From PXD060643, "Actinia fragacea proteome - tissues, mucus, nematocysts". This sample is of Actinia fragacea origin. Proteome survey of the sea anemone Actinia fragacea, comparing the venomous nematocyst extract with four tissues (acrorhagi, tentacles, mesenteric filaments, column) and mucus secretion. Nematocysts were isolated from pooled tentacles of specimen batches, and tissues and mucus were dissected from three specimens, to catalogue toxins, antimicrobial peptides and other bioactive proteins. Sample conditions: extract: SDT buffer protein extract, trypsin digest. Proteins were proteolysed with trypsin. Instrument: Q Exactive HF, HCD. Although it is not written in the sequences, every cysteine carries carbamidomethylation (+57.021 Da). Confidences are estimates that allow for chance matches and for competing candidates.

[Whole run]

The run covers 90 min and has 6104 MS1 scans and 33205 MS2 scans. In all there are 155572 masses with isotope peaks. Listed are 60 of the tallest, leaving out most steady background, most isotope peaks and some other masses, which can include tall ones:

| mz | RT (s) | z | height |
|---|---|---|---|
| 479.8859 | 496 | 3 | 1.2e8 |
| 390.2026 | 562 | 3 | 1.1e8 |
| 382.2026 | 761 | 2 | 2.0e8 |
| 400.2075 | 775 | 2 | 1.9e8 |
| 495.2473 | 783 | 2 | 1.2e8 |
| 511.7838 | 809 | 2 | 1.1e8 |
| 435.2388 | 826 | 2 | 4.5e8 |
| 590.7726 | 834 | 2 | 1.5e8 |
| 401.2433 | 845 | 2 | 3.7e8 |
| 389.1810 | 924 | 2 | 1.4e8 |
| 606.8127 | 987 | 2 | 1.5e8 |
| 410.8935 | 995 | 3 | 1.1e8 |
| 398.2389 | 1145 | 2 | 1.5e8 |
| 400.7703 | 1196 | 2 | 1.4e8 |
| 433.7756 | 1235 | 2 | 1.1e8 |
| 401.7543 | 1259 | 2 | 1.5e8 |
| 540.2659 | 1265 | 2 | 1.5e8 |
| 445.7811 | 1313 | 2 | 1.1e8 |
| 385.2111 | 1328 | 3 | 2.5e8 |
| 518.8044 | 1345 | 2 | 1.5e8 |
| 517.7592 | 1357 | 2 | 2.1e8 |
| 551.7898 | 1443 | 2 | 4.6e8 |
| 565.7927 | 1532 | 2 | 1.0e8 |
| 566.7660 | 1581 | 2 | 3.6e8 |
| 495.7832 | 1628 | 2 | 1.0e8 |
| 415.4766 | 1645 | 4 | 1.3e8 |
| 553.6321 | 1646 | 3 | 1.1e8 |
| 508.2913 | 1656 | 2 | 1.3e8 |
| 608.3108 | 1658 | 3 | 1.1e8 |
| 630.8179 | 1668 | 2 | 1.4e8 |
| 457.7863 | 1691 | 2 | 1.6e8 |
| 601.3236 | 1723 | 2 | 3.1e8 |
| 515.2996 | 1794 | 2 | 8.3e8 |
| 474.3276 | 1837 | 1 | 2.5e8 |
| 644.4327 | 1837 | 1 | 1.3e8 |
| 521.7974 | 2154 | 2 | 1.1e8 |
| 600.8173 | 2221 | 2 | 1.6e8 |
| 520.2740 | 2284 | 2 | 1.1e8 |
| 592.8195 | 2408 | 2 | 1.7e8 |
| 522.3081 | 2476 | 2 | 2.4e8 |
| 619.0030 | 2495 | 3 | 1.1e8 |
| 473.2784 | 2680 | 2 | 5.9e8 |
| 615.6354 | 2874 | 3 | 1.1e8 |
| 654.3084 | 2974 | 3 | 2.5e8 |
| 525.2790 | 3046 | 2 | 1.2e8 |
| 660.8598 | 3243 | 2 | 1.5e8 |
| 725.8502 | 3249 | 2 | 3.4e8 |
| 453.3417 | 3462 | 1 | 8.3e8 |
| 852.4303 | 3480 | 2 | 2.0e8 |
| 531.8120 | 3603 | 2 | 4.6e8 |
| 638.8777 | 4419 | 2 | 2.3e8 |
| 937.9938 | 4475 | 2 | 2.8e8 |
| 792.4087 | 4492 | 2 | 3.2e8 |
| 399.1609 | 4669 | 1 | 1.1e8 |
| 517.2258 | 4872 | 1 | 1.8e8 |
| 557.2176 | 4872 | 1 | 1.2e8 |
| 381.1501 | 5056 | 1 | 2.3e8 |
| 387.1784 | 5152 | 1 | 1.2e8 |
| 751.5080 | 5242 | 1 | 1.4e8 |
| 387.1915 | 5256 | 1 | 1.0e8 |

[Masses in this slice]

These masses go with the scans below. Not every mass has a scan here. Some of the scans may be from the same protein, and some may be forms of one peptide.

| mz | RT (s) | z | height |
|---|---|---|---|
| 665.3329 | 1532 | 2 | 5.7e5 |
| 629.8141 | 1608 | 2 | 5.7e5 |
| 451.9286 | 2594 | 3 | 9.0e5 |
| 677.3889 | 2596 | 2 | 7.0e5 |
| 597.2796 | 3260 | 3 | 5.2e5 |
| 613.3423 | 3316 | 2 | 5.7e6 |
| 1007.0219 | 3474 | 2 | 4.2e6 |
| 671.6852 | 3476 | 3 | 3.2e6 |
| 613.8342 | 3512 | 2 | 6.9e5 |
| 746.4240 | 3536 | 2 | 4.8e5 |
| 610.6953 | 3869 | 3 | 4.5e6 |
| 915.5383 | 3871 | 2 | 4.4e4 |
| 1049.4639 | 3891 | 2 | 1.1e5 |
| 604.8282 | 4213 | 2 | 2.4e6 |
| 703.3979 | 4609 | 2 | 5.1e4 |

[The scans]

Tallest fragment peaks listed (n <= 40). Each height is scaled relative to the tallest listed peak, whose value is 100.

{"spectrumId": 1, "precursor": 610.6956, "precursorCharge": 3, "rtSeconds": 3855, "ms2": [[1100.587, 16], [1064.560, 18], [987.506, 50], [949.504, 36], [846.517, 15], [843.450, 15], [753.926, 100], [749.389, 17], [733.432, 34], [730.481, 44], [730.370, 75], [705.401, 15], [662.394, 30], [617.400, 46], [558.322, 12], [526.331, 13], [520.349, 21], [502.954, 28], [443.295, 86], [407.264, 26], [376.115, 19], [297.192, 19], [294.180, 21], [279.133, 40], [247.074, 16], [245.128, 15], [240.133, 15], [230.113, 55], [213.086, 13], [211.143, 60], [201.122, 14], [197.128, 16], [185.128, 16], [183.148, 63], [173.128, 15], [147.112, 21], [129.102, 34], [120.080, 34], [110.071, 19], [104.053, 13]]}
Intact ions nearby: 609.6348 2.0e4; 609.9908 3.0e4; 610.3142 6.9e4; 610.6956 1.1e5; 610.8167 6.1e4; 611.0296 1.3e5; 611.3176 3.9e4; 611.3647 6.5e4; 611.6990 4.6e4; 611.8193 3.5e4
Peak annotations: {"y1-H2O": 129.102, "y1": 147.112, "internal SL-CO": 173.128, "a2": 183.148, "internal PV": 197.128, "internal SL": 201.122, "b2": 211.143, "internal DP": 213.086, "internal PPV": 294.180, "internal PAK": 297.192, "internal LPPV": 407.264, "y4": 443.295, "y15+++": 502.954, "internal PPVIL": 520.349, "y5": 558.322, "b6": 617.400, "y14++": 705.401, "y7": 730.370, "b7": 730.481, "y15++": 753.926, "y8": 843.450, "y10": 987.506, "y11": 1100.587}
What it could be:
1. LPLPPVILGSLGDDPAKK	0.99
Protein: Cytosolic non-specific dipeptidase-like isoform X1 (LOC116307316, A0A6P8J1E9, Actinia tenebrosa)

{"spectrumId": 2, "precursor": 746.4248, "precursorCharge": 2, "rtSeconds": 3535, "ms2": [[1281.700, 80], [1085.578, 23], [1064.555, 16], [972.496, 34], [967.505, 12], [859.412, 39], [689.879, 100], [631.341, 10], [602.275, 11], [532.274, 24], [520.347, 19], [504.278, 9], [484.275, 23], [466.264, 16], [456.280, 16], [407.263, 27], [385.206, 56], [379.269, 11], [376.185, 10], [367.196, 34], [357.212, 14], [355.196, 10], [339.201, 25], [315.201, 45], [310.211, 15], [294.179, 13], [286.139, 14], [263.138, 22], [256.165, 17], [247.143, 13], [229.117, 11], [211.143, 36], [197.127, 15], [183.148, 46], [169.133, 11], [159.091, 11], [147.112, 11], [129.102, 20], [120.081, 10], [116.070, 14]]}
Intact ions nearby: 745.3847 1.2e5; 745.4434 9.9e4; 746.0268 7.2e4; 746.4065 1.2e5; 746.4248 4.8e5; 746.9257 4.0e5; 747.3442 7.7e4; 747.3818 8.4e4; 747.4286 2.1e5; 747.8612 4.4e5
Peak annotations: {"y1-H2O": 129.102, "y1": 147.112, "internal PV-CO": 169.133, "a2": 183.148, "internal PV": 197.127, "b2": 211.143, "internal LGD": 286.139, "internal PPV": 294.179, "internal PVI": 310.211, "y3": 315.201, "a4": 379.269, "b4": 407.263, "b5": 520.347, "y6": 602.275, "y14++": 689.879, "y9": 859.412, "y10": 972.496, "y11": 1085.578, "y13": 1281.700}
What it could be:
1. LPPVILGSLGDDPAK	0.99
Protein: Cytosolic non-specific dipeptidase-like isoform X1 (LOC116307316, A0A6P8J1E9, Actinia tenebrosa)

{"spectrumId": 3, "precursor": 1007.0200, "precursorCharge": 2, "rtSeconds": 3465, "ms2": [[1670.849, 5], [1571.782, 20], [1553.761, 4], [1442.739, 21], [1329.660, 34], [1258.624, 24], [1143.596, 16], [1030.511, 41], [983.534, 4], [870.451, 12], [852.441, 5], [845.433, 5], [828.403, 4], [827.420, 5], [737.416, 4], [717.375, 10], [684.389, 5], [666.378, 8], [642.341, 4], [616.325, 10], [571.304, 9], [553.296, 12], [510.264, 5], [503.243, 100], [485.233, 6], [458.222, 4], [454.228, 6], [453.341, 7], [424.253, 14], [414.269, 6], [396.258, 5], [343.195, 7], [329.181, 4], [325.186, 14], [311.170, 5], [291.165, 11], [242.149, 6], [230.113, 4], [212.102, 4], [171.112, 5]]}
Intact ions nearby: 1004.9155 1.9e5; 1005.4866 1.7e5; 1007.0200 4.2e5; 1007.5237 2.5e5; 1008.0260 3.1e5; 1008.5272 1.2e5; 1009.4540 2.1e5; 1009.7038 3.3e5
Peak annotations: {"b2": 171.112, "internal QT-H2O": 212.102, "internal QT": 230.113, "b3": 242.149, "y3": 291.165, "b4-H2O": 325.186, "internal GATV": 329.181, "b4": 343.195, "b5-H2O": 424.253, "y5-H2O": 485.233, "y5": 503.243, "b6-H2O": 553.296, "b6": 571.304, "y6": 616.325, "b7-H2O": 666.378, "b7": 684.389, "y7": 717.375, "b8-H2O": 737.416, "y8-H2O": 827.420, "y8-NH3": 828.403, "y8": 845.433, "b9-H2O": 852.441, "b9": 870.451, "b10": 983.534, "y10": 1030.511, "y11": 1143.596, "y12": 1258.624, "y13": 1329.660, "y14": 1442.739, "y15-H2O": 1553.761, "y15": 1571.782, "y16": 1670.849}
What it could be:
1. LGATVELADIGQQTLPDGSK	0.90
Protein: Cytosolic non-specific dipeptidase-like isoform X1 (LOC116307316, A0A6P8J1E9, Actinia tenebrosa)

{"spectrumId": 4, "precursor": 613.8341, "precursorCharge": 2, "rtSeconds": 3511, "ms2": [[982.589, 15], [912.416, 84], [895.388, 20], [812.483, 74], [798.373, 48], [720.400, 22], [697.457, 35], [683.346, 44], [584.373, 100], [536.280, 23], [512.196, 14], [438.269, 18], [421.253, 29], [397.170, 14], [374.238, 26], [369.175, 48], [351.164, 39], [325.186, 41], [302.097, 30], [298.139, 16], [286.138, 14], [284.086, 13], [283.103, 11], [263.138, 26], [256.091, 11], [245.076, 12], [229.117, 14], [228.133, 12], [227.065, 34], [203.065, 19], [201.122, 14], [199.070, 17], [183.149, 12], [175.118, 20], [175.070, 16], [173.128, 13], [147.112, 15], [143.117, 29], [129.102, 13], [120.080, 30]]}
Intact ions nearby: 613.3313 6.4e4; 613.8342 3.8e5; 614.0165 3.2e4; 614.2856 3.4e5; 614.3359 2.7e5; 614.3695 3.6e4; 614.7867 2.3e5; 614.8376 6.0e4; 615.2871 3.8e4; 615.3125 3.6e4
Peak annotations: {"y1-H2O": 129.102, "y1": 147.112, "b2-H2O": 227.065, "b2": 245.076, "b3-H2O": 284.086, "internal N[+0.9840]GI": 286.138, "b3": 302.097, "internal PIN": 325.186, "y3": 374.238, "b4-H2O": 397.170, "internal LPIN": 438.269, "b5-H2O": 512.196, "y5": 584.373, "y6": 697.457, "y7": 812.483, "y9": 982.589}
What it could be:
1. EN[+0.9840]GIDLPINIK	0.98
Protein: Cytosolic non-specific dipeptidase-like isoform X1 (LOC116307316, A0A6P8J1E9, Actinia tenebrosa)

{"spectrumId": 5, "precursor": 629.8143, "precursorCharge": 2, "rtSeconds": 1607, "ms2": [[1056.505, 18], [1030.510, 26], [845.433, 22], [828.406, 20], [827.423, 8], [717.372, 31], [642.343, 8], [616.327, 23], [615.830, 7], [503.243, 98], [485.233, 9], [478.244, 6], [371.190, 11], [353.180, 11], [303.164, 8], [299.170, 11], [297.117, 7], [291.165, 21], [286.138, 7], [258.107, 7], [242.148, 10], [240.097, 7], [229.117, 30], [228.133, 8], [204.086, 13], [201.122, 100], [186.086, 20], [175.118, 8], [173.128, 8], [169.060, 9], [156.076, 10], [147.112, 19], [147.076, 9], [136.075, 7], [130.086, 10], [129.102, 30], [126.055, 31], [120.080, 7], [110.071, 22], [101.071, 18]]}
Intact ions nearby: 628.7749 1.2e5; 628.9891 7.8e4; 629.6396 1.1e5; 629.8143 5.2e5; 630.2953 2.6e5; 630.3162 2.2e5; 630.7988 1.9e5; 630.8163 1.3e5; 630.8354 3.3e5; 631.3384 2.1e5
Compared with scan 3, this peptide measures about 754.41 Da lighter. Shared peaks include that scan's y3, y5, y6, y7, y8 and y10. Shifted by that mass: scan 3's b10 to 229.117 (b2 here).
Peak annotations: {"immonium Q": 101.071, "y1-H2O": 129.102, "y1-NH3": 130.086, "y1": 147.112, "internal GQ": 186.086, "a2": 201.122, "b2": 229.117, "b3": 286.138, "y3": 291.165, "internal IGQ": 299.170, "y9-H2O++": 478.244, "y5-H2O": 485.233, "y5": 503.243, "y6": 616.327, "y7": 717.372, "y8-H2O": 827.423, "y8-NH3": 828.406, "y8": 845.433, "y10": 1030.510}
What it could be:
1. DIGQQTLPDGSK	0.99
Protein: Cytosolic non-specific dipeptidase-like isoform X1 (LOC116307316, A0A6P8J1E9, Actinia tenebrosa)

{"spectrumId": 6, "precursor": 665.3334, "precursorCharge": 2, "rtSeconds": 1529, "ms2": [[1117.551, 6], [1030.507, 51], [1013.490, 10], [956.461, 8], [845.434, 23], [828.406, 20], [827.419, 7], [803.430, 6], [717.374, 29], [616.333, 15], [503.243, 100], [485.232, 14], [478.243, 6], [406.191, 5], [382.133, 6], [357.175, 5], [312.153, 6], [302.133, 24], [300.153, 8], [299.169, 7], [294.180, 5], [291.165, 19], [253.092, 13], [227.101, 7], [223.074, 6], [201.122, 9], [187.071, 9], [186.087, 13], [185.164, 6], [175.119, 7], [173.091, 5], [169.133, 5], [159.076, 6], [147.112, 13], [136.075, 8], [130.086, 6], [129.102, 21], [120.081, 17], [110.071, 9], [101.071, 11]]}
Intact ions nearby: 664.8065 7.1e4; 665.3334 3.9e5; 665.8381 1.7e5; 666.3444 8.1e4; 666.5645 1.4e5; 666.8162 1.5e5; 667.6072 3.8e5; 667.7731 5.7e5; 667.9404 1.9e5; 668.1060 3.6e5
Relative to scan 5, the neutral mass is about 71.04 Da heavier. Recurring here: scan 5's y1, y3, y5, y6, y7, y8 and y10. Shifted by that mass: that scan's b2 to 300.153 (b3 here), b3 to 357.175 (b4 here).
Peak annotations: {"immonium Q": 101.071, "y1-H2O": 129.102, "y1-NH3": 130.086, "y1": 147.112, "a2": 159.076, "internal GQ": 186.087, "b2": 187.071, "y3": 291.165, "internal IGQ": 299.169, "b3": 300.153, "b4": 357.175, "y4": 406.191, "y9-H2O++": 478.243, "b5": 485.232, "y5": 503.243, "y6": 616.333, "y7": 717.374, "b8": 827.419, "y8-NH3": 828.406, "y8": 845.434, "y9-NH3": 956.461, "y10-NH3": 1013.490, "y10": 1030.507}
What it could be:
1. ADIGQQTLPDGSK	0.99
Protein: Cytosolic non-specific dipeptidase-like isoform X1 (LOC116307316, A0A6P8J1E9, Actinia tenebrosa)

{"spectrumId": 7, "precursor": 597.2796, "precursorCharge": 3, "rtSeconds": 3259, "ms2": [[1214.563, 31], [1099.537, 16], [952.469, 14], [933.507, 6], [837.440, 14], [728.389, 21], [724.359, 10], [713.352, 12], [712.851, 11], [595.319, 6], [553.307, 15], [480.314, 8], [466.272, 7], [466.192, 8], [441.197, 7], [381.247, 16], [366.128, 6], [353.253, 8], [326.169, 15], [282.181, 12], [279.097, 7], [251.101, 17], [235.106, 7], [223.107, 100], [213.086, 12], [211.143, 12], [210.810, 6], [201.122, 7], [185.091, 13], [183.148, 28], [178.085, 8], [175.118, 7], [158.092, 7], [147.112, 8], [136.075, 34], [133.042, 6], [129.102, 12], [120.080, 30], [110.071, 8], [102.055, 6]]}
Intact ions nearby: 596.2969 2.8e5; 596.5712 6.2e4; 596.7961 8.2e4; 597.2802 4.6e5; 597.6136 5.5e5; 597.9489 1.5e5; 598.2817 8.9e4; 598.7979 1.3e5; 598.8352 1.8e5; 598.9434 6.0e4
Peak annotations: {"immonium E": 102.055, "immonium F": 120.080, "y1-H2O": 129.102, "immonium Y": 136.075, "y1": 147.112, "internal PI-CO": 183.148, "internal DP-CO": 185.091, "internal PI": 211.143, "internal DP": 213.086, "a2": 223.107, "b2": 251.101, "internal YD": 279.097, "internal DPI": 326.169, "b3": 366.128, "internal DPID": 441.197, "y3": 466.272, "y4": 595.319, "y11++": 712.851, "y11++ M+1": 713.352, "y5": 724.359, "y6": 837.440, "y7": 952.469, "y8": 1099.537, "y9": 1214.563}
What it could be:
1. SYDPIDFDLEEYRK	0.99
Protein: Cytosolic non-specific dipeptidase-like isoform X1 (LOC116307316, A0A6P8J1E9, Actinia tenebrosa)

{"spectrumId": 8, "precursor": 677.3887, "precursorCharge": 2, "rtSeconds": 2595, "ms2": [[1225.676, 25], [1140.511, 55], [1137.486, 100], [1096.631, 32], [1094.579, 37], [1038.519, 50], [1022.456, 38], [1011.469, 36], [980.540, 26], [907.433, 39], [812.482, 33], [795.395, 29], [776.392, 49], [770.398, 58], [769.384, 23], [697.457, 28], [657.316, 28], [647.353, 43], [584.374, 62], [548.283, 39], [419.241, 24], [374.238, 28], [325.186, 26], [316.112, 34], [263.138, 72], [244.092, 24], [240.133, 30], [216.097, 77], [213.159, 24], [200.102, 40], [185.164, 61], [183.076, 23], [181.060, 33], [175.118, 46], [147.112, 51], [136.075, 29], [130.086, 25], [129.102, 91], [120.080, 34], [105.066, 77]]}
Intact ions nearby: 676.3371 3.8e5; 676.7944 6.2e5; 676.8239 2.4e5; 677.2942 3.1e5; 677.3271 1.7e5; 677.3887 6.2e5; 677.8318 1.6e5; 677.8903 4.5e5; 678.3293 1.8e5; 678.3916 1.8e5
Relative to scan 4, the neutral mass is about 127.11 Da heavier. Shared peaks include that scan's y1, y3, y5, y6 and y7.
Peak annotations: {"y1-H2O": 129.102, "y1-NH3": 130.086, "y1": 147.112, "b2-H2O": 240.133, "internal PIN": 325.186, "y3": 374.238, "y5": 584.374, "b6": 657.316, "y6": 697.457, "b7": 770.398, "y7": 812.482, "b9": 980.540, "b10": 1094.579, "y10": 1096.631, "y11": 1225.676}
What it could be:
1. KENGIDLPINIK	0.99
Protein: Cytosolic non-specific dipeptidase-like isoform X1 (LOC116307316, A0A6P8J1E9, Actinia tenebrosa)

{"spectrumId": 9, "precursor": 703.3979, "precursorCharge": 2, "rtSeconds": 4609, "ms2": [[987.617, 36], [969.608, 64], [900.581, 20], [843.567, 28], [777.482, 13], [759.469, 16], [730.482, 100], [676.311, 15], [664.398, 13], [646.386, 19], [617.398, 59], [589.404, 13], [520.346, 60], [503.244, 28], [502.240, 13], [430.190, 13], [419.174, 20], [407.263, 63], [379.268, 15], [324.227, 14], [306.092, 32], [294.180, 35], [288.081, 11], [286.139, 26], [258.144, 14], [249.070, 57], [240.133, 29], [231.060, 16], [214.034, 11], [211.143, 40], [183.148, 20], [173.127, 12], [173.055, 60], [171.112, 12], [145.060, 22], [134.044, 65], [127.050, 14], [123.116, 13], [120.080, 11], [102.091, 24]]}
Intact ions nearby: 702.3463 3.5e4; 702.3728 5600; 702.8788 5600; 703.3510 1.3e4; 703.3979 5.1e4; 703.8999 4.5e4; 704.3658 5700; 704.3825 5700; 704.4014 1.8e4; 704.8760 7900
Relative to scan 1, the neutral mass is about 424.28 Da lighter. Shared peaks include scan 1's b2, b6 and b7. Moved by the same mass: that scan's y7 to 306.092 (y3 here), y8 to 419.174 (y4 here), y11 to 676.311 (y7 here).
Peak annotations: {"internal GS-H2O": 127.050, "y1": 134.044, "internal GS": 145.060, "internal LG": 171.112, "internal GD": 173.055, "a2": 183.148, "b2": 211.143, "y2-H2O": 231.060, "internal LGS-H2O": 240.133, "y2": 249.070, "internal LGS": 258.144, "internal LGD": 286.139, "y3-H2O": 288.081, "internal PPV": 294.180, "y3": 306.092, "b3": 324.227, "internal LPPV": 407.263, "y4": 419.174, "internal PPVIL": 520.346, "a6": 589.404, "b6": 617.398, "y7": 676.311, "b7": 730.482, "b8": 843.567, "b9": 900.581, "b10-H2O": 969.608, "b10": 987.617}
What it could be:
1. LPLPPVILGSLGDD	0.99
Protein: Cytosolic non-specific dipeptidase-like isoform X1 (LOC116307316, A0A6P8J1E9, Actinia tenebrosa)

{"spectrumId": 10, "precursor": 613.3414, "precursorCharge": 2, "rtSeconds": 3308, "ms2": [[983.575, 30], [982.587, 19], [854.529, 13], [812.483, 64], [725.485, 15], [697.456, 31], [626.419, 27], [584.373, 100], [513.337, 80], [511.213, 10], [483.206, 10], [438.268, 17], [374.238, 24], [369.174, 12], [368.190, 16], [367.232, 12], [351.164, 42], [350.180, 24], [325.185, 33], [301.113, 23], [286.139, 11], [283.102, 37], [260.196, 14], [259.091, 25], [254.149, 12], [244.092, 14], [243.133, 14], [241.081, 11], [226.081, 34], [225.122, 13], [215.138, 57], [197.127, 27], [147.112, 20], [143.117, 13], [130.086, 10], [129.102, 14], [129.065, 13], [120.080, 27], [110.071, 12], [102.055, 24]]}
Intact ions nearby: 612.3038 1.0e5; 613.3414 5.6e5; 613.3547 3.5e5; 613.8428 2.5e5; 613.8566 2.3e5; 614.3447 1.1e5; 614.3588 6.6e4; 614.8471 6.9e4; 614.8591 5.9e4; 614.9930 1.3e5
Relative to scan 4, this peptide measures about 0.99 Da lighter. Recurring here: scan 4's y1, y3, y5, y6, y7 and y9. Shifted by that mass: that scan's b2 to 244.092, b3 to 301.113.
Peak annotations: {"a1": 102.055, "y1-H2O": 129.102, "y1-NH3": 130.086, "y1": 147.112, "b2-H2O": 226.081, "b2": 244.092, "y2": 260.196, "b3-H2O": 283.102, "internal GID": 286.139, "b3": 301.113, "internal PIN": 325.185, "y3": 374.238, "internal LPIN": 438.268, "b5-H2O": 511.213, "y5": 584.373, "y6": 697.456, "y7": 812.483, "y9": 982.587}
What it could be:
1. ENGIDLPINIK	0.99
Protein: Cytosolic non-specific dipeptidase-like isoform X1 (LOC116307316, A0A6P8J1E9, Actinia tenebrosa)
Probably co-isolated: EIEEVLPGVLK, 2+, precursor 613.35. Ions: b2 243.133, y5 513.337, y6 626.419, y7 725.485, y8 854.529, y9 983.575

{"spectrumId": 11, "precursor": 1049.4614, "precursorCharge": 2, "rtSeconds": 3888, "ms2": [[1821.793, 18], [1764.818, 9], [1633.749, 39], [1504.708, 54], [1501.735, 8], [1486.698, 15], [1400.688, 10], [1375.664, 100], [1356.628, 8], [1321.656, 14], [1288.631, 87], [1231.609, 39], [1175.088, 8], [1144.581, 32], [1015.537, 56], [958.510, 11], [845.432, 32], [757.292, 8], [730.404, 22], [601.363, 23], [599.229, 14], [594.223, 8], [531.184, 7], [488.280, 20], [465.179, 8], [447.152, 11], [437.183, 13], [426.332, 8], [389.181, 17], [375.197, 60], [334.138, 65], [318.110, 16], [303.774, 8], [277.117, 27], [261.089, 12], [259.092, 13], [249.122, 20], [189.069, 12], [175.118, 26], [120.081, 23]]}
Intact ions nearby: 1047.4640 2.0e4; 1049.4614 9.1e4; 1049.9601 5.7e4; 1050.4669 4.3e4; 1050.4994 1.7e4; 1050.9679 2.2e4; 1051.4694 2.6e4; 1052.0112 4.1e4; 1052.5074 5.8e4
Peak annotations: {"immonium F": 120.081, "y1": 175.118, "internal GM": 189.069, "a2": 249.122, "internal EE": 259.092, "internal ME": 261.089, "b2": 277.117, "internal EGM": 318.110, "b3": 334.138, "y3": 375.197, "a4": 437.183, "internal EGME": 447.152, "b4": 465.179, "y4": 488.280, "b5": 594.223, "y5": 601.363, "y6": 730.404, "y7": 845.432, "y8": 958.510, "y9": 1015.537, "y10": 1144.581, "y11": 1231.609, "y12": 1288.631, "y13": 1375.664, "y14-H2O": 1486.698, "y14": 1504.708, "y15": 1633.749, "y17": 1821.793}
What it could be:
1. FEGMEESGSEGLDELIAER	0.99
Protein: Cytosolic non-specific dipeptidase-like isoform X1 (LOC116307316, A0A6P8J1E9, Actinia tenebrosa)

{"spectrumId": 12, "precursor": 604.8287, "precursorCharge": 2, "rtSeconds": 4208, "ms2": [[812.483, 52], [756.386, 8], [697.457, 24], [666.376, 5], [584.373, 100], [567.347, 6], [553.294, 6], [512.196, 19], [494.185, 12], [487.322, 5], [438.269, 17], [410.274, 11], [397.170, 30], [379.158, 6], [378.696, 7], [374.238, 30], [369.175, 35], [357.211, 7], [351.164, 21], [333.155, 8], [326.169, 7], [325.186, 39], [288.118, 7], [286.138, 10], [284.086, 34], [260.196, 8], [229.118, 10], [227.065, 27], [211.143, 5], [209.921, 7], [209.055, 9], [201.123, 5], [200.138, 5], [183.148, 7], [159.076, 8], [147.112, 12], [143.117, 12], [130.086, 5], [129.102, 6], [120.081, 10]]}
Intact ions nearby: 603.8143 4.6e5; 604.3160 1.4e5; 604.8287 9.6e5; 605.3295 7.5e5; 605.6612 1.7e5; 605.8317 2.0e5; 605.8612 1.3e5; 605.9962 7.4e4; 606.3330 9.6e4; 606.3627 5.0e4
Against scan 10, this peptide measures about 17.03 Da lighter. Shared peaks include scan 10's y1, y2, y3, y5, y6 and y7. Shifted by that mass: that scan's b2 to 227.065, b3 to 284.086.
Peak annotations: {"y1-H2O": 129.102, "y1-NH3": 130.086, "y1": 147.112, "internal LP-CO": 183.148, "internal ID-CO": 201.123, "b2-H2O": 209.055, "internal LP": 211.143, "b2": 227.065, "internal ID": 229.118, "y2": 260.196, "b3": 284.086, "internal GID": 286.138, "internal PIN": 325.186, "internal DLP": 326.169, "y3-NH3": 357.211, "a4": 369.175, "y3": 374.238, "b4-H2O": 379.158, "b4": 397.170, "internal LPIN": 438.269, "y4": 487.322, "b5-H2O": 494.185, "b5": 512.196, "y5-NH3": 567.347, "y5": 584.373, "y6": 697.457, "y7": 812.483}
What it could be:
1. EN[-17.0265]GIDLPINIK	0.75
Protein: Cytosolic non-specific dipeptidase-like isoform X1 (LOC116307316, A0A6P8J1E9, Actinia tenebrosa), if the peptide is right

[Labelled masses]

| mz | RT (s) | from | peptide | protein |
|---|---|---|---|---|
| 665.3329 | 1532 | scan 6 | ADIGQQTLPDGSK | Cytosolic non-specific dipeptidase-like isoform X1 (A0A6P8J1E9) |
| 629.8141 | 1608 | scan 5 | DIGQQTLPDGSK | Cytosolic non-specific dipeptidase-like isoform X1 (A0A6P8J1E9) |
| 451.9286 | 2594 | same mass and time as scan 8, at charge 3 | KENGIDLPINIK | Cytosolic non-specific dipeptidase-like isoform X1 (A0A6P8J1E9) |
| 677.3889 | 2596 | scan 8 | KENGIDLPINIK | Cytosolic non-specific dipeptidase-like isoform X1 (A0A6P8J1E9) |
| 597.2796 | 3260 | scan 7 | SYDPIDFDLEEYRK | Cytosolic non-specific dipeptidase-like isoform X1 (A0A6P8J1E9) |
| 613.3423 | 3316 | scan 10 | ENGIDLPINIK | Cytosolic non-specific dipeptidase-like isoform X1 (A0A6P8J1E9) |
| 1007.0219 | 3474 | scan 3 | LGATVELADIGQQTLPDGSK | Cytosolic non-specific dipeptidase-like isoform X1 (A0A6P8J1E9) |
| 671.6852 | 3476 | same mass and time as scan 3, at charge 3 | LGATVELADIGQQTLPDGSK | Cytosolic non-specific dipeptidase-like isoform X1 (A0A6P8J1E9) |
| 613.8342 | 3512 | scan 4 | EN[+0.9840]GIDLPINIK | Cytosolic non-specific dipeptidase-like isoform X1 (A0A6P8J1E9) |
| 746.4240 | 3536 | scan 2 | LPPVILGSLGDDPAK | Cytosolic non-specific dipeptidase-like isoform X1 (A0A6P8J1E9) |
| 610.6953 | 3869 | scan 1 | LPLPPVILGSLGDDPAKK | Cytosolic non-specific dipeptidase-like isoform X1 (A0A6P8J1E9) |
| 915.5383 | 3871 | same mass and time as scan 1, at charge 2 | LPLPPVILGSLGDDPAKK | Cytosolic non-specific dipeptidase-like isoform X1 (A0A6P8J1E9) |
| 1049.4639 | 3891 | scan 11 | FEGMEESGSEGLDELIAER | Cytosolic non-specific dipeptidase-like isoform X1 (A0A6P8J1E9) |
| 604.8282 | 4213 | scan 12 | EN[-17.0265]GIDLPINIK (uncertain) | Cytosolic non-specific dipeptidase-like isoform X1 (A0A6P8J1E9), if the peptide is right |
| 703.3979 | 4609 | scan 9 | LPLPPVILGSLGDD | Cytosolic non-specific dipeptidase-like isoform X1 (A0A6P8J1E9) |

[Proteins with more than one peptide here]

- Scans 1, 2, 3, 4, 5, 6, 7, 8, 9, 10 and 11: 10 peptides of Cytosolic non-specific dipeptidase-like isoform X1 (LOC116307316, A0A6P8J1E9, Actinia tenebrosa). These scans cover residues 57-94, 150-161, 164-182 and 278-291 of its 475 residues. Scan 12 may belong here too.